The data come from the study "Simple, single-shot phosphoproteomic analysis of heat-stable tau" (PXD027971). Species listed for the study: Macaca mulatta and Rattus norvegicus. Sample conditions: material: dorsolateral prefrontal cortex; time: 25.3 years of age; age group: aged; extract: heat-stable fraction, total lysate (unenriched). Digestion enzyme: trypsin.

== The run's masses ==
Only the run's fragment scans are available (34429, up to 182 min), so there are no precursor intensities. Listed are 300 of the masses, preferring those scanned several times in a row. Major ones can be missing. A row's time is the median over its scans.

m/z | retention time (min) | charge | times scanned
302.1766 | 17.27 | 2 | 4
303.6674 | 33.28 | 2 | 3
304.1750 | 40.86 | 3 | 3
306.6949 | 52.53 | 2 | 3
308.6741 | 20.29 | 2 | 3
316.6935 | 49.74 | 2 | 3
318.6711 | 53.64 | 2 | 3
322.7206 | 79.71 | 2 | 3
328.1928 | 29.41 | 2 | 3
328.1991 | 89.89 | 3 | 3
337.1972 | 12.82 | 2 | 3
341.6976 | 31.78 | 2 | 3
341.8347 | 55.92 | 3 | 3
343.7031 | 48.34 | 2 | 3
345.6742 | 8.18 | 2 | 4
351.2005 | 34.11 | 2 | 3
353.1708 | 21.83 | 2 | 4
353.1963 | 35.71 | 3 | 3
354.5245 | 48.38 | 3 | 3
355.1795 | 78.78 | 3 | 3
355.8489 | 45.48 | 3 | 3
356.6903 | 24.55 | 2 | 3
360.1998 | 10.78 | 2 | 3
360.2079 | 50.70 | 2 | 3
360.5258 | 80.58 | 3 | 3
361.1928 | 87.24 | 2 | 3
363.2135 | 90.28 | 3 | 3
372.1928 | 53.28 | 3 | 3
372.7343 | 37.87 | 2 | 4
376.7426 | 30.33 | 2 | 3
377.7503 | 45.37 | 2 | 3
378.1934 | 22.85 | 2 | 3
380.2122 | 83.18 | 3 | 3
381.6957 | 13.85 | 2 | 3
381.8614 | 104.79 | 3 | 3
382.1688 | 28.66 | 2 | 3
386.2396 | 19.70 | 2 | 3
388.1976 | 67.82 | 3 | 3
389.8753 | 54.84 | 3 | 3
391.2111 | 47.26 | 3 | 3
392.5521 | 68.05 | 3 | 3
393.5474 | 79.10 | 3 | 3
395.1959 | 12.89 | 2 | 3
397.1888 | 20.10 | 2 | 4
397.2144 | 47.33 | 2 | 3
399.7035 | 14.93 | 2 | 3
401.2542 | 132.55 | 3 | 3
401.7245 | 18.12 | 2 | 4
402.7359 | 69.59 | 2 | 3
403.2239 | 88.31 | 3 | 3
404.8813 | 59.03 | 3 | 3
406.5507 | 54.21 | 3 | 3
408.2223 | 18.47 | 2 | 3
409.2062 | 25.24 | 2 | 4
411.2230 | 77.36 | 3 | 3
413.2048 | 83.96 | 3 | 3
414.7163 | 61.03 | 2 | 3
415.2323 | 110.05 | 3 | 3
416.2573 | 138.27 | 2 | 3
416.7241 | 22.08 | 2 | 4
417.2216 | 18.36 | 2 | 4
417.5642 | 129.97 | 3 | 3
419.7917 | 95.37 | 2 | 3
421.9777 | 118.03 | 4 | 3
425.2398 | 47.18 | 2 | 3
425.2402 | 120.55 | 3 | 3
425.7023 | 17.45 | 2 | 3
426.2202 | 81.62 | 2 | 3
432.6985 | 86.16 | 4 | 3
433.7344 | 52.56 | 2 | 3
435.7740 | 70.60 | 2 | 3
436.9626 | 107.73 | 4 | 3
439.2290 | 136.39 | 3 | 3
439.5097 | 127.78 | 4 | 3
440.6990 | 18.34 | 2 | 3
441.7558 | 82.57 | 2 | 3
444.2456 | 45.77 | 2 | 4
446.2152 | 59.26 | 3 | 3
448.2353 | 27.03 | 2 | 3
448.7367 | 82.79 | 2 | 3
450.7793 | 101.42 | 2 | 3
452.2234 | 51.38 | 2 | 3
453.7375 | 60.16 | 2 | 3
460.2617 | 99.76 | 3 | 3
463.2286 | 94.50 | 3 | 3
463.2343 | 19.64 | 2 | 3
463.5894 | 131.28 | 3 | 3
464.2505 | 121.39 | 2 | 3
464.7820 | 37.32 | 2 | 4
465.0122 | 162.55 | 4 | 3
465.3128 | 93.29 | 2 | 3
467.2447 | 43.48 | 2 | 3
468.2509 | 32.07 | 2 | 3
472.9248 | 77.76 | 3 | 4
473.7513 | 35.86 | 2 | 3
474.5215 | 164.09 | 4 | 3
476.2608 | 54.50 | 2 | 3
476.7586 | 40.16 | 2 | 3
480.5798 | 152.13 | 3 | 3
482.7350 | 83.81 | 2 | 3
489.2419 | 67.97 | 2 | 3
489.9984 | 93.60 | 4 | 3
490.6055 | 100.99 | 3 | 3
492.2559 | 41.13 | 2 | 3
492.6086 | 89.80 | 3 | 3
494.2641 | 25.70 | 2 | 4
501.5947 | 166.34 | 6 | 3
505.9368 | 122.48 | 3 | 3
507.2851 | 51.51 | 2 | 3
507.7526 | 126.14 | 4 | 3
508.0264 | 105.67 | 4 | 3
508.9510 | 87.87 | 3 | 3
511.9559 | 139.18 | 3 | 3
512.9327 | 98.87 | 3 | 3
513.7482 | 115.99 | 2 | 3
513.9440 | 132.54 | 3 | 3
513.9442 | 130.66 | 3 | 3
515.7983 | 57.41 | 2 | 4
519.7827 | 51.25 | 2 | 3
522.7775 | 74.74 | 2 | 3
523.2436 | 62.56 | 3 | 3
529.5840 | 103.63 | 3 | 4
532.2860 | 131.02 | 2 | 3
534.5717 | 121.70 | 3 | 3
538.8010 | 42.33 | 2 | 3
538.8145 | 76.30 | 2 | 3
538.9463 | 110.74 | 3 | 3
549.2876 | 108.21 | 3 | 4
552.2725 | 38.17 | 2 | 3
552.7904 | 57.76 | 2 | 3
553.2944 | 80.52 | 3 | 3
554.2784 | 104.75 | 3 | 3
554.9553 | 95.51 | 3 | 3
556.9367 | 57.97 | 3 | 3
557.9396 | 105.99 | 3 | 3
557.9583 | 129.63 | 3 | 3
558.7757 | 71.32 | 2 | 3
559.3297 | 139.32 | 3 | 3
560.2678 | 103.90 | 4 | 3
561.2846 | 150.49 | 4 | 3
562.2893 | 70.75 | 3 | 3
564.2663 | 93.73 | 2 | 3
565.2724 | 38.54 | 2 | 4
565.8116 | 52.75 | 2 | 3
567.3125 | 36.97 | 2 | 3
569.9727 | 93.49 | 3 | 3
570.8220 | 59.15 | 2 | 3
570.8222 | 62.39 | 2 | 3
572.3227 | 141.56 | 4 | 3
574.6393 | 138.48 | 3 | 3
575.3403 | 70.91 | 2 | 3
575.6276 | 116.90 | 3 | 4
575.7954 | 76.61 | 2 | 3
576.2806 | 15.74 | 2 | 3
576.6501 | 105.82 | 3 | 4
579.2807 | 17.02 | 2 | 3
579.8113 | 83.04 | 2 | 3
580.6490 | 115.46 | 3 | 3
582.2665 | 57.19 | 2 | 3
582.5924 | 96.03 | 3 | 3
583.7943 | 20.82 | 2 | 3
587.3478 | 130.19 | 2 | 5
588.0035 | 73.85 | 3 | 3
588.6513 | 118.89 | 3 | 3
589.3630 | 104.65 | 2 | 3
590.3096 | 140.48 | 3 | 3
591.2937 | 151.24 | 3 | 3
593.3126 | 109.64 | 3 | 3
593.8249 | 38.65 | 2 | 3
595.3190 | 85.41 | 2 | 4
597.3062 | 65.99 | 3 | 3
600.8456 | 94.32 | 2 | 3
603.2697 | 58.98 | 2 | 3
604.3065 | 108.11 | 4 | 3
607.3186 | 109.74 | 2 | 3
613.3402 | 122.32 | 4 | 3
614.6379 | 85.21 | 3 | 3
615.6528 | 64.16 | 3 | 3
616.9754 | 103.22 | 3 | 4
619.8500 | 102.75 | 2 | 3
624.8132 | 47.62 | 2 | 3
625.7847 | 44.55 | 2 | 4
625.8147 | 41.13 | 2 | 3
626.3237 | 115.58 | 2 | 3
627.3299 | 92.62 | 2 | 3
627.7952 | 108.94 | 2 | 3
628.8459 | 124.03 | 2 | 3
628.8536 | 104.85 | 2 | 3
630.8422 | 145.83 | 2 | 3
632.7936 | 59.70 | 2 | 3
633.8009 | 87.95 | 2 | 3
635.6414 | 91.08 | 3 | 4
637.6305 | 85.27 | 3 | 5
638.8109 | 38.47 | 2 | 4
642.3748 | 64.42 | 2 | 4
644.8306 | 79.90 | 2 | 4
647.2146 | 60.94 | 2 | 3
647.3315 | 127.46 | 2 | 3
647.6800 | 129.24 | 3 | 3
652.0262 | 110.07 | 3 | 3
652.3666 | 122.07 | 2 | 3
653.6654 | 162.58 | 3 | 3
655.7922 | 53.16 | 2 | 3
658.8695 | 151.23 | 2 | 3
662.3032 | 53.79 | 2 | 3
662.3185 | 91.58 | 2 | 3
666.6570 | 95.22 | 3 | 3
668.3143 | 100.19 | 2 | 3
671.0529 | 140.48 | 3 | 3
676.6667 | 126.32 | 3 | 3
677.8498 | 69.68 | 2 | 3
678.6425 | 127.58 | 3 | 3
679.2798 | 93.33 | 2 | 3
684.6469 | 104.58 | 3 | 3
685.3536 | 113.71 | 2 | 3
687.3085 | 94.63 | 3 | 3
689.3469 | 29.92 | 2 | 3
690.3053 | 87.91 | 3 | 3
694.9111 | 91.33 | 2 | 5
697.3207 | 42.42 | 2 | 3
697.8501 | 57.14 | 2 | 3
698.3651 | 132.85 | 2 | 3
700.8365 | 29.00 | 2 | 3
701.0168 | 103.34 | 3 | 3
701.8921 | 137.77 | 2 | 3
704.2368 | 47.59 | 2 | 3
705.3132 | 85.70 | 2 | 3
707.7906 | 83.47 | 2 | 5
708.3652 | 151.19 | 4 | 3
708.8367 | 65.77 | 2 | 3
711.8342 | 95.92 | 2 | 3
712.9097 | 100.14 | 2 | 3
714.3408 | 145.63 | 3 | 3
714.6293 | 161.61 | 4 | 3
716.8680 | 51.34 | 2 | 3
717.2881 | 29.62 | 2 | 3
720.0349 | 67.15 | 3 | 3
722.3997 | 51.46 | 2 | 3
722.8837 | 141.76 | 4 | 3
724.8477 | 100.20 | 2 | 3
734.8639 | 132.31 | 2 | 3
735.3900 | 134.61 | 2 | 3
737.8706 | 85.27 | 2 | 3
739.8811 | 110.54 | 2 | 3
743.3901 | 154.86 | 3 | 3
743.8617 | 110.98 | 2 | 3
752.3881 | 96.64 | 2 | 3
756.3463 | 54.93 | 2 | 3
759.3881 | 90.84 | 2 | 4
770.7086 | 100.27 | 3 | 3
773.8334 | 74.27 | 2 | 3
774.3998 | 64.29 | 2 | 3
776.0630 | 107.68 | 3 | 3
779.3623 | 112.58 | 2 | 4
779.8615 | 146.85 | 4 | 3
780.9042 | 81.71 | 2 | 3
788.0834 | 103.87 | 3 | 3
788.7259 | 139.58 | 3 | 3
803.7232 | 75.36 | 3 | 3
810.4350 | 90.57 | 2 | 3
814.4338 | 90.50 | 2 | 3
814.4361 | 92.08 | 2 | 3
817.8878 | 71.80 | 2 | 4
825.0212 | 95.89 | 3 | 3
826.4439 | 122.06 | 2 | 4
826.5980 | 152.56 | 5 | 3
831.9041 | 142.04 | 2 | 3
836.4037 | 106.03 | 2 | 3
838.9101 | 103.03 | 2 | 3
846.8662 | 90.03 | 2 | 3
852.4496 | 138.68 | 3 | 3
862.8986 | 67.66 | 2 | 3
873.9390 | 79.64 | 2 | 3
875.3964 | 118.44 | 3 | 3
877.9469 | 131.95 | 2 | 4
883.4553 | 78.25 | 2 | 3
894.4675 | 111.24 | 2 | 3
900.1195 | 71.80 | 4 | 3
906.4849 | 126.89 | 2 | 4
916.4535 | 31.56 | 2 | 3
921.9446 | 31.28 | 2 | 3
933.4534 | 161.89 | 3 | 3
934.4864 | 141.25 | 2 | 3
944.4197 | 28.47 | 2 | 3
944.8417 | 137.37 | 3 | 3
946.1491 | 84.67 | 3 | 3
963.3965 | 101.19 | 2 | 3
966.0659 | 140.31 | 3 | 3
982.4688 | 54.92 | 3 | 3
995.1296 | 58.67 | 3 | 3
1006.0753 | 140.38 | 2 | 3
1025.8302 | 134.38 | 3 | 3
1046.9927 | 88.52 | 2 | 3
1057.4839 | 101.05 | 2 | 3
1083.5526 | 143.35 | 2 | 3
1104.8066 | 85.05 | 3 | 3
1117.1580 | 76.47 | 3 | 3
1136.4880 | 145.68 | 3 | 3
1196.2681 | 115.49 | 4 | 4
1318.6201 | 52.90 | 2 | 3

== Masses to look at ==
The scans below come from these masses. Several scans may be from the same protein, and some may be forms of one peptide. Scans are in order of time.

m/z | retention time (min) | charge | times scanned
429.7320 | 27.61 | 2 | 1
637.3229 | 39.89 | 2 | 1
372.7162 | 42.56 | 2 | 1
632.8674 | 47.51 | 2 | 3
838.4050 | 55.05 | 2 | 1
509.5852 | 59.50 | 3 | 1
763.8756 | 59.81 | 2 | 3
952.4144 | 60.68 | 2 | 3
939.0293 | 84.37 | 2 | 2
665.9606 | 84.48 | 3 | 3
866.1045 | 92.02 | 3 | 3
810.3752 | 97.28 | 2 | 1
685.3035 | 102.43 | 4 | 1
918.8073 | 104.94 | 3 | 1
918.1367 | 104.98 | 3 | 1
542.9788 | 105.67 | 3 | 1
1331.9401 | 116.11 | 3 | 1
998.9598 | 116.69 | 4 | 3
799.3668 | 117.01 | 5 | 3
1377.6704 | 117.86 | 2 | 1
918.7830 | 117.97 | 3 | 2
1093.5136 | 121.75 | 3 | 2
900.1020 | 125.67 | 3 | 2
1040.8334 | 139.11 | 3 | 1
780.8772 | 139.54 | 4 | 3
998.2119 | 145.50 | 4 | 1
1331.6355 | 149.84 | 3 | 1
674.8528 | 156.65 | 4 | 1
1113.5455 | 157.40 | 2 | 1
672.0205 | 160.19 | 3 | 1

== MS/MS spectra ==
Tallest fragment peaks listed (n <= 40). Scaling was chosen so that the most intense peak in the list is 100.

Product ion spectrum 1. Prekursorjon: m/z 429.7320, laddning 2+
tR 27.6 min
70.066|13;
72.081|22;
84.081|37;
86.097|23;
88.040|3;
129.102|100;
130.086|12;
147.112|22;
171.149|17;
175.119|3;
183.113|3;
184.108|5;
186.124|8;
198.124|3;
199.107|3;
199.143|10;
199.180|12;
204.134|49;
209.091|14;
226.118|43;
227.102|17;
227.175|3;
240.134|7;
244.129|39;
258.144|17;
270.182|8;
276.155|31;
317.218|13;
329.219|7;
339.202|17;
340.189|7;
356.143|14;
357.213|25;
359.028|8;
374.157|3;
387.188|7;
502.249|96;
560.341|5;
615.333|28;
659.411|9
Ion assignments: 147.112 = y1, 276.155 = y2, 502.249 = y4, 615.333 = y5, 244.129 = b2, 357.213 = b3, 129.102 = y1-H2O, 130.086 = y1-NH3, 258.144 = y2-H2O, 387.188 = y3-H2O, 226.118 = b2-H2O, 227.102 = b2-NH3, 339.202 = b3-H2O, 340.189 = b3-NH3, 88.040 = a1, 329.219 = a3, 356.143 = internal PEE, 70.066 = imm. P, 84.081 = imm. K-NH3, 86.097 = imm. L/I
Candidates, best first:
1. DKIPEEK (very likely)
Source protein: a variant or close relative of Microtubule associated protein 1A (EGK_17426, G7MX09)

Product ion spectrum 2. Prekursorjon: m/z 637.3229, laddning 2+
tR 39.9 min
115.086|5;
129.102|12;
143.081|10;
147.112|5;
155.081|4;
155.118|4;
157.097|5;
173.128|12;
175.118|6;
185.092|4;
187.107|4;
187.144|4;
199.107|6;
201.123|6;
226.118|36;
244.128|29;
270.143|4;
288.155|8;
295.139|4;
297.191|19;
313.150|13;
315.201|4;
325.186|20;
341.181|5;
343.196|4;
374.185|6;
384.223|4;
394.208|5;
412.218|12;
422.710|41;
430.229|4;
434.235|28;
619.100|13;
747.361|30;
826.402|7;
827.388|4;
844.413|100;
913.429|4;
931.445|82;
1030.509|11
Ion assignments: 175.118 = y1, 434.235 = y4, 747.361 = y7, 374.185 = y7(2+), 844.413 = y8, 422.710 = y8(2+), 931.445 = y9, 1030.509 = y10, 143.081 = b2, 244.128 = b3, 343.196 = b4, 430.229 = b5, 826.402 = y8-H2O, 827.388 = y8-NH3, 913.429 = y9-H2O, 226.118 = b3-H2O, 325.186 = b4-H2O, 412.218 = b5-H2O, 115.086 = a2, 315.201 = a4, 157.097 = internal SP-CO, 173.128 = internal TV-CO, 185.092 = internal SP, 187.107 = internal VS, 199.107 = internal PT, 201.123 = internal TV, 270.143 = internal TVS-H2O, 288.155 = internal TVS
Candidates, best first:
1. AATVSPPTDGTTR (near certain)
Source protein: Microtubule associated protein 1A (EGK_17426, G7MX09)

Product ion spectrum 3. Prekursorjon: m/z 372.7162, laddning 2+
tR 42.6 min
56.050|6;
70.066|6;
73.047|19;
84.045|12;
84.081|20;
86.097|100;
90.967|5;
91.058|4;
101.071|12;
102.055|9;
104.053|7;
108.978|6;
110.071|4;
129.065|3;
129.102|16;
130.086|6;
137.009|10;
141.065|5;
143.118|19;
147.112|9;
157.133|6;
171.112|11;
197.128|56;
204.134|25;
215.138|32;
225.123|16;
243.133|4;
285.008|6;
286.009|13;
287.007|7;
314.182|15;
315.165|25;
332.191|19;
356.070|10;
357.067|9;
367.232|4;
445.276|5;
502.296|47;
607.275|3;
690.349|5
Ion assignments: 147.112 = y1, 204.134 = y2, 332.191 = y3, 445.276 = y4, 502.296 = y5, 243.133 = b2, 129.102 = y1-H2O, 130.086 = y1-NH3, 314.182 = y3-H2O, 315.165 = y3-NH3, 225.123 = b2-H2O, 102.055 = a1, 215.138 = a2, 143.118 = internal LG-CO, 171.112 = internal LG, 84.045 = imm. E-H2O, 84.081 = imm. K-NH3, 86.097 = imm. L/I, 101.071 = imm. Q
Candidates, best first:
1. ELGLQGK (very likely)
Source protein: Microtubule associated protein 1A (EGK_17426, G7MX09)

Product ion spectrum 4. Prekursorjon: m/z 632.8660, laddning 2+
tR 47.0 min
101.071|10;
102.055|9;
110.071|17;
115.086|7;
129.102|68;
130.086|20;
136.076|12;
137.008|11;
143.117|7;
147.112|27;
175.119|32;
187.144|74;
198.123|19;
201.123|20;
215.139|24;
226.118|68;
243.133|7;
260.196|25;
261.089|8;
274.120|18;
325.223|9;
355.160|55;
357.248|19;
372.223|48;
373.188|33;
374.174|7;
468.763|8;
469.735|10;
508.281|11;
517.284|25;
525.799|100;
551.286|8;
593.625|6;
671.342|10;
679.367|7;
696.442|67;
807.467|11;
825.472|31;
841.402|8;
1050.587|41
Ion assignments: 147.112 = y1, 372.223 = y3, 696.442 = y6, 825.472 = y7, 1050.587 = y9, 525.799 = y9(2+), 215.139 = b2, 129.102 = y1-H2O, 130.086 = y1-NH3, 807.467 = y7-H2O, 468.763 = y8-NH3(2+), 517.284 = y9-NH3(2+), 551.286 = b5-H2O, 187.144 = a2, 198.123 = internal PQ-CO, 226.118 = internal PQ, 325.223 = internal PVK, 355.160 = internal PQE, 101.071 = imm. Q, 102.055 = imm. E
Candidates, best first:
1. TLPQEPVKPQK (near certain)
Source protein: Microtubule associated protein 1A (EGK_17426, G7MX09)

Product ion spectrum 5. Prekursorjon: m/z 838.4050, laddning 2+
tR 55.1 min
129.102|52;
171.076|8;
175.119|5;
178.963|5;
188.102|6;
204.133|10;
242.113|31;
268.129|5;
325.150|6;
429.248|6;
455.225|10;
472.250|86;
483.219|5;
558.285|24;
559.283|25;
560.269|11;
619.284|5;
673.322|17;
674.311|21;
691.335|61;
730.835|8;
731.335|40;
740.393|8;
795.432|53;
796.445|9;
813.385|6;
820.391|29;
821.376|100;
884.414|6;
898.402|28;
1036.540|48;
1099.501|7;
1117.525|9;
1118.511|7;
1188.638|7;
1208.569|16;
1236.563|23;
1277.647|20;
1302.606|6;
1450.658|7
Ion assignments: 204.133 = y2, 559.283 = y6, 884.414 = y9, 1118.511 = y11, 730.835 = y15(2+), 558.285 = b6, 1117.525 = b11, 129.102 = y1-H2O, 1099.501 = b11-H2O
Candidates, best first:
1. KSPASSFSHSTPSGNGK (very likely)
Source protein: Microtubule associated protein 1A (EGK_17426, G7MX09)

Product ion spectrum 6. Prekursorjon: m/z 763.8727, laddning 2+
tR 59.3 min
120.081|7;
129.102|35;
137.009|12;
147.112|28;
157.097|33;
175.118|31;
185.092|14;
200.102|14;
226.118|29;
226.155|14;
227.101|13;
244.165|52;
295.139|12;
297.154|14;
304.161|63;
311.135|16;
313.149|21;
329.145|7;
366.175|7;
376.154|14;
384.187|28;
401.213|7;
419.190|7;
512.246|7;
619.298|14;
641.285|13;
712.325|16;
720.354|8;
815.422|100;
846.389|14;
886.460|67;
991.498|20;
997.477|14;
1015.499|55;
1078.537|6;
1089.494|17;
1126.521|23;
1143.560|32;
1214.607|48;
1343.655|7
Ion assignments: 175.118 = y1, 304.161 = y2, 419.190 = y3, 619.298 = y5, 815.422 = y7, 886.460 = y8, 1015.499 = y9, 1143.560 = y10, 1214.607 = y11, 720.354 = y13(2+), 185.092 = b2, 313.149 = b3, 384.187 = b4, 512.246 = b5, 641.285 = b6, 712.325 = b7, 997.477 = y9-H2O, 1126.521 = y10-NH3, 295.139 = b3-H2O, 366.175 = b4-H2O, 157.097 = a2, 200.102 = internal QA, 226.118 = internal PQ, 297.154 = internal PQA, 311.135 = internal AQE-H2O, 329.145 = internal AQE
Candidates, best first:
1. SPQAQEAPVSIDER (near certain)
Source protein: Microtubule associated protein 1A (EGK_17426, G7MX09)

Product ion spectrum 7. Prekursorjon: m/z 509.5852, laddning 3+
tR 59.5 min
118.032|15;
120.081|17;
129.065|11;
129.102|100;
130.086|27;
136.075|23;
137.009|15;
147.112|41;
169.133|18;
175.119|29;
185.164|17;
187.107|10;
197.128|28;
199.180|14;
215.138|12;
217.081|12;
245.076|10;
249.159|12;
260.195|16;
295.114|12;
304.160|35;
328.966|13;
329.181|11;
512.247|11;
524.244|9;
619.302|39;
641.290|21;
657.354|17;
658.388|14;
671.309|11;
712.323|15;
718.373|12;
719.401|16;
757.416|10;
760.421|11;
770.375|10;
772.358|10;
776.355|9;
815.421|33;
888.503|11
The same neutral mass as scan 6, in a different charge state and at about the same time. Shared peaks include scan 6's b5, b6, b7, y1, y2, y5 and y7.
Ion assignments: 175.119 = y1, 304.160 = y2, 619.302 = y5, 718.373 = y6, 815.421 = y7, 512.247 = b5, 641.290 = b6, 712.323 = b7
Candidates, best first:
1. SPQAQEAPVSIDER (near certain)
Source protein: Microtubule associated protein 1A (EGK_17426, G7MX09)

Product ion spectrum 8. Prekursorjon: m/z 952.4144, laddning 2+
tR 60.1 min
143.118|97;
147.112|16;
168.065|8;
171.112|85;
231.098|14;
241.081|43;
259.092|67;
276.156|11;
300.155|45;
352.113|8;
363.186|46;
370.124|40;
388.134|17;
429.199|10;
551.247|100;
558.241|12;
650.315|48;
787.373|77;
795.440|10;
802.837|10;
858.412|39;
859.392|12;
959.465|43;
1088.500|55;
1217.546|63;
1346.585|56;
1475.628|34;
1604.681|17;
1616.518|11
Ion assignments: 147.112 = y1, 276.156 = y2, 363.186 = y3, 551.247 = y5, 650.315 = y6, 787.373 = y7, 858.412 = y8, 959.465 = y9, 1088.500 = y10, 1217.546 = y11, 1346.585 = y12, 1475.628 = y13, 1604.681 = y14, 802.837 = y14(2+), 171.112 = b2, 300.155 = b3, 429.199 = b4, 558.241 = b5, 143.118 = a2, 231.098 = internal ET, 241.081 = internal EE-H2O, 259.092 = internal EE, 370.124 = internal EEE-H2O, 388.134 = internal EEE
Candidates, best first:
1. AVEEEEEETAHVGMSEK (near certain)
Source protein: Microtubule associated protein 1A (EGK_17426, G7MX09)

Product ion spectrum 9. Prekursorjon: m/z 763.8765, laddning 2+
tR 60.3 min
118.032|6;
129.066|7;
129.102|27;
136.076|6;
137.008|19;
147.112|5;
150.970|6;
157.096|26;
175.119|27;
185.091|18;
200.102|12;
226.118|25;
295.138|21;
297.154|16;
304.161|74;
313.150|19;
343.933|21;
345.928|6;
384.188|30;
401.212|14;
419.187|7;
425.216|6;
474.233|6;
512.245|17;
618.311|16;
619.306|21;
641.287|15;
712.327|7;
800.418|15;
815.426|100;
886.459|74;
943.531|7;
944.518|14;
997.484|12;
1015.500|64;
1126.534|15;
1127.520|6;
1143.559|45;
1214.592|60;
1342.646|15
Same neutral mass as scan 7, in a different charge state. Recurring here: scan 7's b5, b6, b7, y1, y2, y5 and y7.
Ion assignments: 175.119 = y1, 304.161 = y2, 419.187 = y3, 619.306 = y5, 815.426 = y7, 886.459 = y8, 1015.500 = y9, 1143.559 = y10, 1214.592 = y11, 1342.646 = y12, 185.091 = b2, 313.150 = b3, 384.188 = b4, 512.245 = b5, 641.287 = b6, 712.327 = b7, 997.484 = y9-H2O, 1126.534 = y10-NH3, 295.138 = b3-H2O, 157.096 = a2, 200.102 = internal QA, 226.118 = internal PQ, 297.154 = internal PQA, 425.216 = internal PQAQ
Candidates, best first:
1. SPQAQEAPVSIDER (near certain)
Source protein: Microtubule associated protein 1A (EGK_17426, G7MX09)

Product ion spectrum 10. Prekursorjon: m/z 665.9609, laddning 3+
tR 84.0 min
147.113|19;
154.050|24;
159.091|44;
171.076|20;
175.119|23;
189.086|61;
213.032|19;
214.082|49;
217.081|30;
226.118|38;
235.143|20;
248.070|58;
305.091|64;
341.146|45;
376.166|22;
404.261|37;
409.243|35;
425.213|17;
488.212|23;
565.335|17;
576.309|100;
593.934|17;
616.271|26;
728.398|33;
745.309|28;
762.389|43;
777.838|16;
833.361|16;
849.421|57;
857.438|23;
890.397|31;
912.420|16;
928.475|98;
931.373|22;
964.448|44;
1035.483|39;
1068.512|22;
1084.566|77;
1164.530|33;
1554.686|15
Ion assignments: 175.119 = y1, 404.261 = y3, 576.309 = y5, 762.389 = y6, 849.421 = y7, 425.213 = y7(2+), 964.448 = y8, 1035.483 = y9, 1164.530 = y10, 1554.686 = y13, 777.838 = y13(2+), 890.397 = y15(2+), 593.934 = y15(3+), 217.081 = b2, 833.361 = y14-NH3(2+), 189.086 = a2, 226.118 = internal PQ, 341.146 = internal PQD, 488.212 = internal PQDF, 616.271 = internal PQDFQ, 745.309 = internal PQDFQE, 159.091 = imm. W
Candidates, best first:
1. SEPQDFQEADSWGDTKR (near certain)
Source protein: Microtubule associated protein 1A (EGK_17426, G7MX09)
Likely also present: SC[+57.0215]GVAEYGVYVK, charge 2, m/z 666.32; its peaks: 147.113 = y1, 248.070 = b2, 305.091 = b3, 409.243 = y3, 565.335 = y5, 728.398 = y6, 857.438 = y7, 928.475 = y8, 1084.566 = y10

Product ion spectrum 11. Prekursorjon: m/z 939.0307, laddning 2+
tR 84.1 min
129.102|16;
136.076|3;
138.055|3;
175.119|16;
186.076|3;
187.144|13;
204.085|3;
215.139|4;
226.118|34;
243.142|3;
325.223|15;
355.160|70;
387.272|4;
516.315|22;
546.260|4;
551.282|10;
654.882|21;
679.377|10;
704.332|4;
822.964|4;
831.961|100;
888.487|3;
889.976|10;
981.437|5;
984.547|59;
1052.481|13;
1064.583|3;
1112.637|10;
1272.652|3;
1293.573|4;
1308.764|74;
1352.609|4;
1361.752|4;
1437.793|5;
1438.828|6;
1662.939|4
Against scan 4, this peptide measures about 612.33 Da heavier. Recurring here: that scan's b2. Moved by the same mass, divided by the ion's charge: scan 4's y3 to 984.547 (y8 here), y6 to 1308.764 (y11 here), y7 to 1437.793 (y12 here), y9 to 1662.939 (y14 here), y9(2+) to 831.961 (y14(2+) here).
Ion assignments: 175.119 = y1, 387.272 = y3, 516.315 = y4, 984.547 = y8, 1112.637 = y9, 1308.764 = y11, 654.882 = y11(2+), 1437.793 = y12, 1662.939 = y14, 831.961 = y14(2+), 215.139 = b2, 1361.752 = b12, 822.964 = y14-H2O(2+), 551.282 = b5-H2O, 187.144 = a2, 226.118 = internal PQ, 325.223 = internal PVK, 355.160 = internal PQE, 679.377 = internal PQEPVK
Candidates, best first:
1. TLPQEPVKPQKDEVLR (near certain)
Source protein: Microtubule associated protein 1A (EGK_17426, G7MX09)

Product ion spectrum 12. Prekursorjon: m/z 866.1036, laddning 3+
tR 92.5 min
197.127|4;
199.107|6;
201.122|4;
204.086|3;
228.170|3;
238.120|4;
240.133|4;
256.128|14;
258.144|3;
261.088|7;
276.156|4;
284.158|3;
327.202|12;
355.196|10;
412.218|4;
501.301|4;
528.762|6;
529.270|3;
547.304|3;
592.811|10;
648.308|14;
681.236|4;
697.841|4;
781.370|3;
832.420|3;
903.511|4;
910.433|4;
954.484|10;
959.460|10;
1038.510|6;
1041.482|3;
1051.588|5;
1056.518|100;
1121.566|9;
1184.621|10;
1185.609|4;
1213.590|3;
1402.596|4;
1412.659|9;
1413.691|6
Ion assignments: 276.156 = y2, 547.304 = y5, 959.460 = y9, 1056.518 = y10, 528.762 = y10(2+), 1184.621 = y11, 592.811 = y11(2+), 1121.566 = y21(2+), 832.420 = y24(3+), 199.107 = b2, 256.128 = b3, 355.196 = b4, 412.218 = b5, 954.484 = b10, 258.144 = y2-H2O, 1038.510 = y10-H2O, 238.120 = b3-H2O, 648.308 = b13-H2O(2+), 697.841 = b14-H2O(2+), 327.202 = a4, 201.122 = internal TV, 228.170 = internal VK
Candidates, best first:
1. TPGVGKEDAVEETVKPGPEEGTLEK (very likely)
Source protein: Microtubule associated protein 1A (EGK_17426, G7MX09)

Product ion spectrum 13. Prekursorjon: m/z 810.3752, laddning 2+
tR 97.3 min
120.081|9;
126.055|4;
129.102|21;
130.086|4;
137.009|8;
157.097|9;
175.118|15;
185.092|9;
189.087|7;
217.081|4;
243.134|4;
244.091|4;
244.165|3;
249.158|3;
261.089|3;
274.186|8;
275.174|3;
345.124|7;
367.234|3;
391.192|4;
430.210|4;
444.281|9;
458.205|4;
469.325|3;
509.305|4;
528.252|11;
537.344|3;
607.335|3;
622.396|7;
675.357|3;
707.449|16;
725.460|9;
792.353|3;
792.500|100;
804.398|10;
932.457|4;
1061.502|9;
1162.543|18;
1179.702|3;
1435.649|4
Ion assignments: 175.118 = y1, 391.192 = y3, 528.252 = y4, 804.398 = y6, 932.457 = y7, 1061.502 = y8, 1162.543 = y9, 1435.649 = y12, 185.092 = b2, 345.124 = b4, 458.205 = b5, 157.097 = a2, 430.210 = a5
Candidates, best first:
1. SPCGLTEQYLHTDR (near certain)
Source protein: Microtubule associated protein 1A (EGK_17426, G7MX09)

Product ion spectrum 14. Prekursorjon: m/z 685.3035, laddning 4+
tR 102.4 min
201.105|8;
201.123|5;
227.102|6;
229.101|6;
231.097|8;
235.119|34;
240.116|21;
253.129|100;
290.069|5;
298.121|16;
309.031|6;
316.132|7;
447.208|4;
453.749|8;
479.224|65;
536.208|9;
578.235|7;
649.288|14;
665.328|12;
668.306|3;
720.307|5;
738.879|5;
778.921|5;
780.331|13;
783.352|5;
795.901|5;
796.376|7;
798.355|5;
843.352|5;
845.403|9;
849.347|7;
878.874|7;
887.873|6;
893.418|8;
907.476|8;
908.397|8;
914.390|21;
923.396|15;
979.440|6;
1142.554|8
Ion assignments: 253.129 = y2, 479.224 = y4, 240.116 = y4(2+), 665.328 = y6, 796.376 = y7, 893.418 = y8, 447.208 = y8(2+), 798.355 = b7, 887.873 = b16(2+), 923.396 = b17(2+), 235.119 = y2-H2O, 536.208 = b5-H2O, 649.288 = b6-H2O, 780.331 = b7-H2O, 908.397 = b8-H2O, 979.440 = b9-H2O, 843.352 = b15-H2O(2+), 878.874 = b16-H2O(2+), 914.390 = b17-H2O(2+), 231.097 = a2, 201.105 = internal PM-CO, 227.102 = internal PE, 229.101 = internal PM, 298.121 = internal PMS-H2O, 316.132 = internal PMS
Candidates, best first:
1. EETGHLMQAEDTSHHAAPMSVPEPH (very likely)
Source protein: Microtubule associated protein 1A (EGK_17426, G7MX09)

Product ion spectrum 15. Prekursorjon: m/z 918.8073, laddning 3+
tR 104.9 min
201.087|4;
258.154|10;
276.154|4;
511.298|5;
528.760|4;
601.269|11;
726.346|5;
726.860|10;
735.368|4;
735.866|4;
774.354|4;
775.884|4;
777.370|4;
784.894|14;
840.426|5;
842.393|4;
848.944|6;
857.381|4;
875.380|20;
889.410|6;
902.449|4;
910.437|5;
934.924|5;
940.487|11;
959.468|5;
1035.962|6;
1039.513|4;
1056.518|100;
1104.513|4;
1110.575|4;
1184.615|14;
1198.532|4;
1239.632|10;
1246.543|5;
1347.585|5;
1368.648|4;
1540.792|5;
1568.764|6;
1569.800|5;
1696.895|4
Ion assignments: 276.154 = y2, 902.449 = y8, 959.468 = y9, 1056.518 = y10, 528.760 = y10(2+), 1184.615 = y11, 258.154 = b2, 511.298 = b5, 940.487 = b9, 1110.575 = b11, 1239.632 = b12, 1368.648 = b13, 735.368 = b14(2+), 1568.764 = b15, 784.894 = b15(2+), 1696.895 = b16, 848.944 = b16(2+), 1039.513 = y10-NH3, 726.346 = b14-H2O(2+), 726.860 = b14-NH3(2+), 775.884 = b15-H2O(2+), 840.426 = b16-NH3(2+), 1540.792 = a15, 735.866 = b14(2+) M+1
Candidates, best first:
1. RTPGVGKEDAVEETVKPGPEEGTLEK via the M+2 peak (very likely)
Source protein: Microtubule associated protein 1A (EGK_17426, G7MX09)

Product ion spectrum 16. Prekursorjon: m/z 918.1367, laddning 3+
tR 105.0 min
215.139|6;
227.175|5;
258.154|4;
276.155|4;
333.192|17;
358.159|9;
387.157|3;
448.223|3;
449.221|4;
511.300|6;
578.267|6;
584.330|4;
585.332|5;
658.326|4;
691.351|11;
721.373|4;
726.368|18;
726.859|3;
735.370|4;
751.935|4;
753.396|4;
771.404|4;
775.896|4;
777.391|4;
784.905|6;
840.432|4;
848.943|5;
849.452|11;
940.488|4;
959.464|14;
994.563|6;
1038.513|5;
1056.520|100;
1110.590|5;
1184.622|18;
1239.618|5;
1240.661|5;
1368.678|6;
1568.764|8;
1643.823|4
Against scan 12, this peptide measures about 156.10 Da heavier. Recurring here: scan 12's y2, y9, y10 and y11. Moved by the same mass: that scan's b4 to 511.300 (b5 here), b10 to 1110.590 (b11 here).
Ion assignments: 276.155 = y2, 959.464 = y9, 1056.520 = y10, 1184.622 = y11, 258.154 = b2, 511.300 = b5, 940.488 = b9, 1110.590 = b11, 1239.618 = b12, 1368.678 = b13, 735.370 = b14(2+), 1568.764 = b15, 784.905 = b15(2+), 848.943 = b16(2+), 1038.513 = y10-H2O, 726.368 = b14-H2O(2+), 726.859 = b14-NH3(2+), 775.896 = b15-H2O(2+), 840.432 = b16-NH3(2+), 215.139 = internal TL, 358.159 = internal VEE
Candidates, best first:
1. RTPGVGKEDAVEETVKPGPEEGTLEK (very likely)
Source protein: Microtubule associated protein 1A (EGK_17426, G7MX09)

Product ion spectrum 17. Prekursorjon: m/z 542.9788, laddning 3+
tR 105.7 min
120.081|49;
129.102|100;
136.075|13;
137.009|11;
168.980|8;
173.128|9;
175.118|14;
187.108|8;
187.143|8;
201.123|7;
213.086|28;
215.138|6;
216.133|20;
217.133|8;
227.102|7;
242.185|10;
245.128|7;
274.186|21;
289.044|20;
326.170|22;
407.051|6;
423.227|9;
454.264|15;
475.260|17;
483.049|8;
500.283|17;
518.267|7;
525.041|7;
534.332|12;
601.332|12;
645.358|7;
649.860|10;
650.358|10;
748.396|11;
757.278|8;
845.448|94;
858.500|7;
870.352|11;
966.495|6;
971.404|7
Ion assignments: 175.118 = y1, 274.186 = y2, 500.283 = y4, 601.332 = y5, 748.396 = y6, 845.448 = y7, 423.227 = y7(2+), 649.860 = y11(2+), 201.123 = b2, 173.128 = a2, 326.170 = internal PDL, 454.264 = internal KPDL, 120.081 = imm. F, 650.358 = y11(2+) M+1
Candidates, best first:
1. LSKPDLKPFTPEVR (toss-up)
2. ISKPDLKPFTPEVR (toss-up)
Source protein: Microtubule associated protein 1A (EGK_17426, G7MX09)

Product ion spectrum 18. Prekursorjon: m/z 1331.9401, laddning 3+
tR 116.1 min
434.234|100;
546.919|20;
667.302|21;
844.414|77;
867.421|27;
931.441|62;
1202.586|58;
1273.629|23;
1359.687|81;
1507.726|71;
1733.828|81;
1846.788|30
Ion assignments: 434.234 = y4, 844.414 = y8, 931.441 = y9, 1202.586 = y12, 1273.629 = y13, 1507.726 = y15, 1733.828 = y17, 867.421 = y17(2+), 667.302 = b6
Candidates, best first:
1. EETGHLMQAEDTSHHAAPMSVPEPHAATVSPPTDGTTR via the M+1 peak (toss-up)
2. EETGHLMQ[+0.9840]AEDTSHHAAPMSVPEPHAATVSPPTDGTTR (long shot)
Source protein: Microtubule associated protein 1A (EGK_17426, G7MX09), if the peptide is right

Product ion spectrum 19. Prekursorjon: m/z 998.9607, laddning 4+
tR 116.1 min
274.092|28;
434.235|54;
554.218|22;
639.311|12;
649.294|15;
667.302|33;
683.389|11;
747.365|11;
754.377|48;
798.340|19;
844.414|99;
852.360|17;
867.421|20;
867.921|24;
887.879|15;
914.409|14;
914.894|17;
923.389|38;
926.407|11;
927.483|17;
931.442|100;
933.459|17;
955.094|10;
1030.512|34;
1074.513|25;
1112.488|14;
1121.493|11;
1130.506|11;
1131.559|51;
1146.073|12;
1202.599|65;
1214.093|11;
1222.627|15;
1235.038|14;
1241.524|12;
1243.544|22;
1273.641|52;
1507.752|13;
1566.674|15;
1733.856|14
Against scan 14, the neutral mass is about 1254.63 Da heavier. The peaks in common include that scan's b7, b16(2+) and b17(2+). Moved by the same mass, divided by the ion's charge: scan 14's y2 to 1507.752 (y15 here), y4 to 1733.856 (y17 here), y4(2+) to 867.421 (y17(2+) here), y8(2+) to 1074.513 (y21(2+) here).
Ion assignments: 434.235 = y4, 747.365 = y7, 844.414 = y8, 931.442 = y9, 1030.512 = y10, 1131.559 = y11, 1202.599 = y12, 1273.641 = y13, 1507.752 = y15, 754.377 = y15(2+), 1733.856 = y17, 867.421 = y17(2+), 1074.513 = y21(2+), 1214.093 = y24(2+), 554.218 = b5, 667.302 = b6, 798.340 = b7, 926.407 = b8, 1241.524 = b11, 1566.674 = b14, 852.360 = b15(2+), 887.879 = b16(2+), 923.389 = b17(2+), 1130.506 = b21(2+), 1243.544 = b23(2+), 914.409 = y9-NH3, 649.294 = b6-H2O, 914.894 = b17-NH3(2+), 1121.493 = b21-H2O(2+), 1235.038 = b23-NH3(2+), 639.311 = a6, 867.921 = y17(2+) M+1
Candidates, best first:
1. EETGHLMQAEDTSHHAAPMSVPEPHAATVSPPTDGTTR (near certain)
Source protein: Microtubule associated protein 1A (EGK_17426, G7MX09)

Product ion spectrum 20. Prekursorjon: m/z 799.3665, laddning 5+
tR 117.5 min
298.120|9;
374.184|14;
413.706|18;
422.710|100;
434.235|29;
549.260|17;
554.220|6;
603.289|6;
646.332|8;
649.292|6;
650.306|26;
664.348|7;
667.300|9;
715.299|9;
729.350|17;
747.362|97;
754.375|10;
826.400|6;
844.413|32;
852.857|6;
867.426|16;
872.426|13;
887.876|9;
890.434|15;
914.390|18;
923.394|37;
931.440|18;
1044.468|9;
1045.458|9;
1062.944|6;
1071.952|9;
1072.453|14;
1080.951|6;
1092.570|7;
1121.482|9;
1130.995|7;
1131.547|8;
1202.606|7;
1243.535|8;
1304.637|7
Same neutral mass as scan 19, in a different charge state. Recurring here: scan 19's y4, y7, y8, y9, y11, y12, y15(2+) and y17(2+).
Ion assignments: 434.235 = y4, 549.260 = y5, 650.306 = y6, 747.362 = y7, 374.184 = y7(2+), 844.413 = y8, 422.710 = y8(2+), 931.440 = y9, 1131.547 = y11, 1202.606 = y12, 754.375 = y15(2+), 867.426 = y17(2+), 554.220 = b5, 667.300 = b6, 715.299 = b13(2+), 887.876 = b16(2+), 923.394 = b17(2+), 1080.951 = b20(2+), 1243.535 = b23(2+), 729.350 = y7-H2O, 826.400 = y8-H2O, 413.706 = y8-H2O(2+), 649.292 = b6-H2O, 914.390 = b17-H2O(2+), 1071.952 = b20-H2O(2+), 1072.453 = b20-NH3(2+), 1121.482 = b21-H2O(2+), 603.289 = internal PEPHAA
Candidates, best first:
1. EETGHLMQAEDTSHHAAPMSVPEPHAATVSPPTDGTTR (very likely)
Source protein: Microtubule associated protein 1A (EGK_17426, G7MX09)

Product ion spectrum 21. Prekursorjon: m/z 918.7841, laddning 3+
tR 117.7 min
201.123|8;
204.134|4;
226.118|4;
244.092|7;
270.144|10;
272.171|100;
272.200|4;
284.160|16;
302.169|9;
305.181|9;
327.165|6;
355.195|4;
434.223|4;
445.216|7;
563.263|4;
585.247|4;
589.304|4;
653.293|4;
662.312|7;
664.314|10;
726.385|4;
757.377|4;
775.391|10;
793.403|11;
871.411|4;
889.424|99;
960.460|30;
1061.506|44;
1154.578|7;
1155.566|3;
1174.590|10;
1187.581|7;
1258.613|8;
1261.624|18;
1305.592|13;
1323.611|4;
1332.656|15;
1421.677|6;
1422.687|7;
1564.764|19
Ion assignments: 204.134 = y2, 305.181 = y3, 434.223 = y4, 563.263 = y5, 664.314 = y6, 889.424 = y8, 445.216 = y8(2+), 960.460 = y9, 1061.506 = y10, 1174.590 = y11, 1261.624 = y12, 1332.656 = y13, 201.123 = b2, 793.403 = b8, 1323.611 = b13, 871.411 = y8-H2O, 270.144 = b3-H2O, 775.391 = b8-H2O, 1305.592 = b13-H2O, 226.118 = internal PQ, 244.092 = internal DQ, 284.160 = internal SLT-H2O, 302.169 = internal SLT, 327.165 = internal PQT, 585.247 = internal PQTEE
Candidates, best first:
1. LSSFATSVAEDQSVASLTAPQTEETGK (near certain)
Source protein: Microtubule associated protein 1A (EGK_17426, G7MX09)

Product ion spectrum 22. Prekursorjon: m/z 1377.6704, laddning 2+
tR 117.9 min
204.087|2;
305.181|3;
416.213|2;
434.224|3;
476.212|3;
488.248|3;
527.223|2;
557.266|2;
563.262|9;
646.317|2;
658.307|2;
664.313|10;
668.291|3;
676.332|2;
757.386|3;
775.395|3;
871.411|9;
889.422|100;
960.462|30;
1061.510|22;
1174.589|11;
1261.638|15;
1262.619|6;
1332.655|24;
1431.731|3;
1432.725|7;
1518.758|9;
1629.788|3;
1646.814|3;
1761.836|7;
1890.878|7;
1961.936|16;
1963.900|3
Same neutral mass as scan 21, in a different charge state and at about the same time. Recurring here: scan 21's y5, y6, y8, y9, y10, y11, y12 and y13.
Ion assignments: 305.181 = y3, 434.224 = y4, 563.262 = y5, 664.313 = y6, 889.422 = y8, 960.462 = y9, 1061.510 = y10, 1174.589 = y11, 1261.638 = y12, 1332.655 = y13, 1431.731 = y14, 1518.758 = y15, 1646.814 = y16, 1761.836 = y17, 1890.878 = y18, 1961.936 = y19, 416.213 = y4-H2O, 871.411 = y8-H2O, 1629.788 = y16-NH3, 488.248 = b5-H2O, 676.332 = b7-H2O, 775.395 = b8-H2O
Candidates, best first:
1. LSSFATSVAEDQSVASLTAPQTEETGK (near certain)
Source protein: Microtubule associated protein 1A (EGK_17426, G7MX09)

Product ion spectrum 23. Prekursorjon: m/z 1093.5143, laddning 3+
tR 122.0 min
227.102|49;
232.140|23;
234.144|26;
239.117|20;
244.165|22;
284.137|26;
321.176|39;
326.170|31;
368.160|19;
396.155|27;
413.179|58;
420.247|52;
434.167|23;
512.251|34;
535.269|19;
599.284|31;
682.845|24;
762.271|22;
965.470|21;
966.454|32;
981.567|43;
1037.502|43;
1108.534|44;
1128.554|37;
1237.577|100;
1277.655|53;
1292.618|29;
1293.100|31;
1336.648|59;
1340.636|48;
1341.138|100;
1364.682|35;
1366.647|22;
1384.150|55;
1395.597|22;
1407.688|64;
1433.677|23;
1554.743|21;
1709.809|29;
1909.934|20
Ion assignments: 234.144 = y2, 321.176 = y3, 420.247 = y4, 535.269 = y5, 965.470 = y9, 1277.655 = y12, 1364.682 = y13, 682.845 = y13(2+), 1709.809 = y16, 1909.934 = y18, 1340.636 = y25(2+), 1384.150 = y26(2+), 1433.677 = y27(2+), 284.137 = b2, 413.179 = b3, 512.251 = b4, 599.284 = b5, 227.102 = internal PE, 326.170 = internal PEV, 1341.138 = y25(2+) M+1
Candidates, best first:
1. WPEVSPEDTQSLSLSEESPSKETSLDVSSK (very likely)
Source protein: Microtubule associated protein 1A (EGK_17426, G7MX09)

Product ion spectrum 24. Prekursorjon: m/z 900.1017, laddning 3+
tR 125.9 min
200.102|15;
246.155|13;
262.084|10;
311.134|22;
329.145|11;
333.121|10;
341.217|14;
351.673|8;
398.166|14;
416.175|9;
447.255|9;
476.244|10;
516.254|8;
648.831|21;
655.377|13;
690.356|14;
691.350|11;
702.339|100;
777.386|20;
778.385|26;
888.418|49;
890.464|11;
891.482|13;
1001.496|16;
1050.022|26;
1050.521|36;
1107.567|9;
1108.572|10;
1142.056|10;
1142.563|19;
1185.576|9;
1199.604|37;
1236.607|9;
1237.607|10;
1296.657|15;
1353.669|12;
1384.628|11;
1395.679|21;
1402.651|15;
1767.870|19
Ion assignments: 246.155 = y2, 476.244 = y4, 702.339 = y6, 351.673 = y6(2+), 888.418 = y7, 1001.496 = y8, 1199.604 = y10, 1296.657 = y11, 648.831 = y11(2+), 1353.669 = y12, 1767.870 = y16, 1050.022 = y19(2+), 1142.056 = y21(2+), 1185.576 = y22(2+), 329.145 = b3, 416.175 = b4, 1402.651 = b14, 311.134 = b3-H2O, 398.166 = b4-H2O, 1384.628 = b14-H2O, 200.102 = internal AQ, 516.254 = internal PSPPH, 1050.521 = y19(2+) M+1, 1142.563 = y21(2+) M+1
Candidates, best first:
1. EAQSPSPPHPVSMGPPTLWPETEAR (near certain)
Source protein: a variant or close relative of Microtubule associated protein 1A (EGK_17426, G7MX09)

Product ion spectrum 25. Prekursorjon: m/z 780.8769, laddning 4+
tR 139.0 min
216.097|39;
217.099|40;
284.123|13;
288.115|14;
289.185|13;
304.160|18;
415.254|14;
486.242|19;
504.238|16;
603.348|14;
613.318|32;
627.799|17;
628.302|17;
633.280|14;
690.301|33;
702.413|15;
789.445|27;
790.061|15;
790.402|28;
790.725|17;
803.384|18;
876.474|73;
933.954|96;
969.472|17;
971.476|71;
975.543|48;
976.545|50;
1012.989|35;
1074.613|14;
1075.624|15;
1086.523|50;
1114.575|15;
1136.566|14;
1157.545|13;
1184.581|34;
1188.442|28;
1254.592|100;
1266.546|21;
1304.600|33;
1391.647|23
Ion assignments: 304.160 = y2, 504.238 = y4, 633.280 = y5, 690.301 = y6, 803.384 = y7, 971.476 = y9, 486.242 = y9(2+), 1157.545 = y11, 627.799 = y12(2+), 1391.647 = y13, 969.472 = y19(2+), 1012.989 = y20(2+), 1086.523 = y21(2+), 1184.581 = y23(2+), 790.061 = y23(3+), 217.099 = b2, 933.954 = b18(2+), 216.097 = internal SQ, 284.123 = internal PGE, 613.318 = internal PGHALH, 628.302 = y12(2+) M+1, 790.402 = y23(3+) M+1
Candidates, best first:
1. LCSQYGTPVFSAPGHALHPGEPALGEAEER (near certain)
Source protein: Microtubule associated protein 1A (EGK_17426, G7MX09)

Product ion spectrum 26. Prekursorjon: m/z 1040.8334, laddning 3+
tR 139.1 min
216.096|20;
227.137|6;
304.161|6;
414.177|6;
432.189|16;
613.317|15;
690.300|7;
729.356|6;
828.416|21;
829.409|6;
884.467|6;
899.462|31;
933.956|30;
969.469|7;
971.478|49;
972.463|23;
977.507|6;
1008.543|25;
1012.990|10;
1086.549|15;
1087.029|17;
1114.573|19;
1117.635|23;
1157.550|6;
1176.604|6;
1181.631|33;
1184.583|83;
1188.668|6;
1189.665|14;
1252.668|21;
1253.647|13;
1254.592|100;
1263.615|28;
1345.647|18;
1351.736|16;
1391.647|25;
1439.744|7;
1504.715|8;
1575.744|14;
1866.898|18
The same neutral mass as scan 25, in a different charge state and at about the same time. Shared peaks include scan 25's y2, y6, y9, y11, y13, y19(2+), y20(2+) and y23(2+).
Ion assignments: 304.161 = y2, 690.300 = y6, 971.478 = y9, 1157.550 = y11, 1391.647 = y13, 1504.715 = y14, 969.469 = y19(2+), 1012.990 = y20(2+), 1086.549 = y21(2+), 1184.583 = y23(2+), 1263.615 = y25(2+), 432.189 = b4, 1254.592 = b12, 1866.898 = b18, 933.956 = b18(2+), 414.177 = b4-H2O, 216.096 = internal SQ, 613.317 = internal PGHALH
Candidates, best first:
1. LCSQYGTPVFSAPGHALHPGEPALGEAEER (very likely)
Source protein: Microtubule associated protein 1A (EGK_17426, G7MX09)

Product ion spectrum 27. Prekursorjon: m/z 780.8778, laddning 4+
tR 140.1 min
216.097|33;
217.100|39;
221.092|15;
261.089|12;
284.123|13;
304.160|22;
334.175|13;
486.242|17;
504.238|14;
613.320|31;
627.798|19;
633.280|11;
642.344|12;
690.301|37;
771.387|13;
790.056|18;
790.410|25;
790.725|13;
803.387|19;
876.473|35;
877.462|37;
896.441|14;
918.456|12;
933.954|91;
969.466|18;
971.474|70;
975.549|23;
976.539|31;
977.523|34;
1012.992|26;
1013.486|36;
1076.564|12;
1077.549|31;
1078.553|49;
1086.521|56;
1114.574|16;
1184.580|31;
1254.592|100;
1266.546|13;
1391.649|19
Same precursor as scan 25. Shared peaks include scan 25's y9(2+), y12(2+), y13, y19(2+), y20(2+), y21(2+), y23(2+) and y23(3+).
Ion assignments: 304.160 = y2, 504.238 = y4, 633.280 = y5, 690.301 = y6, 803.387 = y7, 971.474 = y9, 486.242 = y9(2+), 627.798 = y12(2+), 1391.649 = y13, 969.466 = y19(2+), 1012.992 = y20(2+), 1086.521 = y21(2+), 1184.580 = y23(2+), 790.056 = y23(3+), 217.100 = b2, 933.954 = b18(2+), 216.097 = internal SQ, 221.092 = internal YG, 284.123 = internal PGE, 334.175 = internal VFS, 613.320 = internal PGHALH, 1013.486 = y20(2+) M+1
Candidates, best first:
1. LCSQYGTPVFSAPGHALHPGEPALGEAEER (very likely)
Source protein: Microtubule associated protein 1A (EGK_17426, G7MX09)

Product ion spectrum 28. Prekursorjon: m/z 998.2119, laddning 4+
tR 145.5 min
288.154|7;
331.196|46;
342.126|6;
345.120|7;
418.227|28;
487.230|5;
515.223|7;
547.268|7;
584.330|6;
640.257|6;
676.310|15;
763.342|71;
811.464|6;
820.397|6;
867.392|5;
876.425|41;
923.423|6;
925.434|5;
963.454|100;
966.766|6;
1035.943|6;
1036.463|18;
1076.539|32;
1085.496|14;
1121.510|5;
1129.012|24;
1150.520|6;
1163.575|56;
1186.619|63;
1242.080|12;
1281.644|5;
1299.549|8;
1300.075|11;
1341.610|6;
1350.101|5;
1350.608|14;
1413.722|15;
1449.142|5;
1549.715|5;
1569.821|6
Ion assignments: 331.196 = y3, 418.227 = y4, 547.268 = y5, 676.310 = y6, 763.342 = y7, 876.425 = y8, 963.454 = y9, 1076.539 = y10, 1163.575 = y11, 867.392 = y16(2+), 345.120 = b3, 515.223 = b5, 1085.496 = b18(2+), 1129.012 = b19(2+), 1350.101 = b23(2+), 487.230 = a5, 288.154 = internal SLS, 342.126 = internal PED, 1350.608 = b23(2+) M+1
Candidates, best first:
1. SPC[+57.0215]GLTEQYLHTDRWPEVSPEDTQSLSLSEESPSK (very likely)
Source protein: Microtubule associated protein 1A (EGK_17426, G7MX09)

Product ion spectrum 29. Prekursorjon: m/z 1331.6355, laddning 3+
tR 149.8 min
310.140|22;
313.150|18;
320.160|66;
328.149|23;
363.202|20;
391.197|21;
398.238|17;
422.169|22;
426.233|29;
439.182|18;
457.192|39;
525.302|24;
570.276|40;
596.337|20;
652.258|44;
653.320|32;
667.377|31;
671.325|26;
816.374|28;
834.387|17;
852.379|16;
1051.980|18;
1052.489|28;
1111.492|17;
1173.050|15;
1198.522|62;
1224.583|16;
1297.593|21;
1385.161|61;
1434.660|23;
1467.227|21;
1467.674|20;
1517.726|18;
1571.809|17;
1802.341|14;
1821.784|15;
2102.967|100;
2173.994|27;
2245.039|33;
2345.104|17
Ion assignments: 422.169 = y3, 652.258 = y5, 852.379 = y7, 1111.492 = y10, 1198.522 = y11, 1297.593 = y12, 1434.660 = y13, 1821.784 = y16, 2102.967 = y19, 1051.980 = y19(2+), 2173.994 = y20, 2245.039 = y21, 1385.161 = y26(2+), 320.160 = b3, 391.197 = b4, 1224.583 = b11, 363.202 = a4, 310.140 = internal PET-H2O, 313.150 = internal PTN, 328.149 = internal PET, 398.238 = internal NIVA, 426.233 = internal PTNI, 457.192 = internal PETE, 525.302 = internal PTNIV, 570.276 = internal PETEL, 596.337 = internal PTNIVA, 671.325 = internal PETELT, 1052.489 = y19(2+) M+1
Candidates, best first:
1. VYGAPETELTYPTNIVAAPLAEEEHVSSATSITEC[+57.0215]DK (very likely)
Source protein: Microtubule associated protein 1A (EGK_17426, G7MX09)

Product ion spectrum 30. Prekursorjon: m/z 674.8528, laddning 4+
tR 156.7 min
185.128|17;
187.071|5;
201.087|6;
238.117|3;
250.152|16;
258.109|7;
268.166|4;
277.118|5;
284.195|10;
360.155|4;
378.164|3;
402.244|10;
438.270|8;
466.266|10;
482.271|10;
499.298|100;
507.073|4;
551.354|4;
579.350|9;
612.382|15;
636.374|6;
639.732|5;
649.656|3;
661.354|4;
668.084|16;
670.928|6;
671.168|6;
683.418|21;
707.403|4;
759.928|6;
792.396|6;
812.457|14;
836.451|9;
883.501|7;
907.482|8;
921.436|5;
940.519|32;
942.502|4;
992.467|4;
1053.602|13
Ion assignments: 402.244 = y4, 499.298 = y5, 250.152 = y5(2+), 612.382 = y6, 683.418 = y7, 812.457 = y8, 883.501 = y9, 940.519 = y10, 1053.602 = y11, 759.928 = y16(2+), 185.128 = b2, 284.195 = b3, 661.354 = b6, 792.396 = b7, 921.436 = b8, 992.467 = b9, 482.271 = y5-NH3, 187.071 = internal GE, 201.087 = internal EA, 258.109 = internal EAG, 268.166 = internal GPI, 277.118 = internal FE, 360.155 = internal FET-H2O, 378.164 = internal FET, 466.266 = internal PTGPI, 579.350 = internal PTGPIL
Candidates, best first:
1. AIVFETMEAGEPTGPILGAEALPGGLR (near certain)
Source protein: Microtubule associated protein 1A (EGK_17426, G7MX09)

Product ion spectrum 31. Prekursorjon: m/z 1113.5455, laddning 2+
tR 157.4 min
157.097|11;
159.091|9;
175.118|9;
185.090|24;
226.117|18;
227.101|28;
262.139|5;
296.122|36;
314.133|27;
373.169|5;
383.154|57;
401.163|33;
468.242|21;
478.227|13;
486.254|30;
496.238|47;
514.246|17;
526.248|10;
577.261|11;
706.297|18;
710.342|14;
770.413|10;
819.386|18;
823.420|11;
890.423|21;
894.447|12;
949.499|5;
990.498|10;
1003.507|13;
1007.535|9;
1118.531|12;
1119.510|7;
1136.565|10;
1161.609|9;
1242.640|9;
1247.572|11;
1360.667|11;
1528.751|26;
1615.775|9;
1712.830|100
Ion assignments: 262.139 = y2, 577.261 = y4, 706.297 = y5, 819.386 = y6, 890.423 = y7, 1003.507 = y8, 1118.531 = y9, 1247.572 = y10, 1360.667 = y11, 1528.751 = y13, 1615.775 = y14, 1712.830 = y15, 185.090 = b2, 314.133 = b3, 401.163 = b4, 514.246 = b5, 373.169 = y3-H2O, 296.122 = b3-H2O, 383.154 = b4-H2O, 496.238 = b5-H2O, 157.097 = a2, 486.254 = a5, 227.101 = internal PE, 526.248 = internal PALED, 159.091 = imm. W
Candidates, best first:
1. SPESLPSPALEDIAIEWEDK (near certain)
Source protein: Microtubule associated protein 1A (EGK_17426, G7MX09)

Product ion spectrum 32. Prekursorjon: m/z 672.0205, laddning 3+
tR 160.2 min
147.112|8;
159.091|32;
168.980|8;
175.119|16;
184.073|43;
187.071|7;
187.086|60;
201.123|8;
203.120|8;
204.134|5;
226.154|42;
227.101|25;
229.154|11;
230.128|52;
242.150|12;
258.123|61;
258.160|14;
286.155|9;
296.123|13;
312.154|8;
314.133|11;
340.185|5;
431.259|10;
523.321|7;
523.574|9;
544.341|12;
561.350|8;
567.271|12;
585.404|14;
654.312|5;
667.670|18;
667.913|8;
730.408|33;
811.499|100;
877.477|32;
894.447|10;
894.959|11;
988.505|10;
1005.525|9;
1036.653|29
Ion assignments: 147.112 = y1, 204.134 = y2, 431.259 = y4, 544.341 = y5, 730.408 = y7, 877.477 = y8, 1005.525 = y9, 312.154 = b3, 988.505 = y9-NH3
Candidates, best first:
1. [-17.0265]-QLSPESLGTLQFGELNLGK (very likely)
Source protein: Microtubule associated protein 1A (EGK_17426, G7MX09)

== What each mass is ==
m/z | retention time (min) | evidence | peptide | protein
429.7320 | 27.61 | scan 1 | DKIPEEK | a variant or close relative of Microtubule associated protein 1A (G7MX09)
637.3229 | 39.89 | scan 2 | AATVSPPTDGTTR | Microtubule associated protein 1A (G7MX09)
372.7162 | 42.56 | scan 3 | ELGLQGK | Microtubule associated protein 1A (G7MX09)
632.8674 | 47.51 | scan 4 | TLPQEPVKPQK | Microtubule associated protein 1A (G7MX09)
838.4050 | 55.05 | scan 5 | KSPASSFSHSTPSGNGK | Microtubule associated protein 1A (G7MX09)
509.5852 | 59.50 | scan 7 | SPQAQEAPVSIDER | Microtubule associated protein 1A (G7MX09)
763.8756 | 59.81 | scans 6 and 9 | SPQAQEAPVSIDER | Microtubule associated protein 1A (G7MX09)
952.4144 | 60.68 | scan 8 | AVEEEEEETAHVGMSEK | Microtubule associated protein 1A (G7MX09)
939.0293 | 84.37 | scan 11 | TLPQEPVKPQKDEVLR | Microtubule associated protein 1A (G7MX09)
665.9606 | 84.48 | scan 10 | SEPQDFQEADSWGDTKR | Microtubule associated protein 1A (G7MX09)
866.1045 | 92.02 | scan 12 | TPGVGKEDAVEETVKPGPEEGTLEK | Microtubule associated protein 1A (G7MX09)
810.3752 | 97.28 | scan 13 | SPCGLTEQYLHTDR | Microtubule associated protein 1A (G7MX09)
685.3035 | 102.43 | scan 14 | EETGHLMQAEDTSHHAAPMSVPEPH | Microtubule associated protein 1A (G7MX09)
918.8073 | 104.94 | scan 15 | RTPGVGKEDAVEETVKPGPEEGTLEK via the M+2 peak | Microtubule associated protein 1A (G7MX09)
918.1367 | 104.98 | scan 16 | RTPGVGKEDAVEETVKPGPEEGTLEK | Microtubule associated protein 1A (G7MX09)
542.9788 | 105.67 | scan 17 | LSKPDLKPFTPEVR (I or L uncertain) | Microtubule associated protein 1A (G7MX09)
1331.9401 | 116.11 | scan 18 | EETGHLMQAEDTSHHAAPMSVPEPHAATVSPPTDGTTR via the M+1 peak (uncertain) | Microtubule associated protein 1A (G7MX09), if the peptide is right
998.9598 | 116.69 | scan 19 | EETGHLMQAEDTSHHAAPMSVPEPHAATVSPPTDGTTR | Microtubule associated protein 1A (G7MX09)
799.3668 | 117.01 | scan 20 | EETGHLMQAEDTSHHAAPMSVPEPHAATVSPPTDGTTR | Microtubule associated protein 1A (G7MX09)
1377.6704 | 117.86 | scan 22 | LSSFATSVAEDQSVASLTAPQTEETGK | Microtubule associated protein 1A (G7MX09)
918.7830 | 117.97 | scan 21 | LSSFATSVAEDQSVASLTAPQTEETGK | Microtubule associated protein 1A (G7MX09)
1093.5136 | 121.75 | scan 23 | WPEVSPEDTQSLSLSEESPSKETSLDVSSK | Microtubule associated protein 1A (G7MX09)
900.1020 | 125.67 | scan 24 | EAQSPSPPHPVSMGPPTLWPETEAR | a variant or close relative of Microtubule associated protein 1A (G7MX09)
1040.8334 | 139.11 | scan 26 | LCSQYGTPVFSAPGHALHPGEPALGEAEER | Microtubule associated protein 1A (G7MX09)
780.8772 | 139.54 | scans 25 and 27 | LCSQYGTPVFSAPGHALHPGEPALGEAEER | Microtubule associated protein 1A (G7MX09)
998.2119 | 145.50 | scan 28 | SPC[+57.0215]GLTEQYLHTDRWPEVSPEDTQSLSLSEESPSK | Microtubule associated protein 1A (G7MX09)
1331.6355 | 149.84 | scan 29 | VYGAPETELTYPTNIVAAPLAEEEHVSSATSITEC[+57.0215]DK | Microtubule associated protein 1A (G7MX09)
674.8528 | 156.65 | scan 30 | AIVFETMEAGEPTGPILGAEALPGGLR | Microtubule associated protein 1A (G7MX09)
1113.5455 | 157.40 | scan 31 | SPESLPSPALEDIAIEWEDK | Microtubule associated protein 1A (G7MX09)
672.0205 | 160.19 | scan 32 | [-17.0265]-QLSPESLGTLQFGELNLGK | Microtubule associated protein 1A (G7MX09)

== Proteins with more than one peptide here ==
- Scans 1, 2, 3, 4, 5, 6, 7, 8, 9, 10, 11, 12, 13, 14, 15, 16, 17, 19, 20, 21, 22, 23, 24, 25, 26, 27, 28, 29, 30, 31 and 32: 24 peptides of Microtubule associated protein 1A (EGK_17426, G7MX09) or of its close relatives. Scan 18 may belong here too.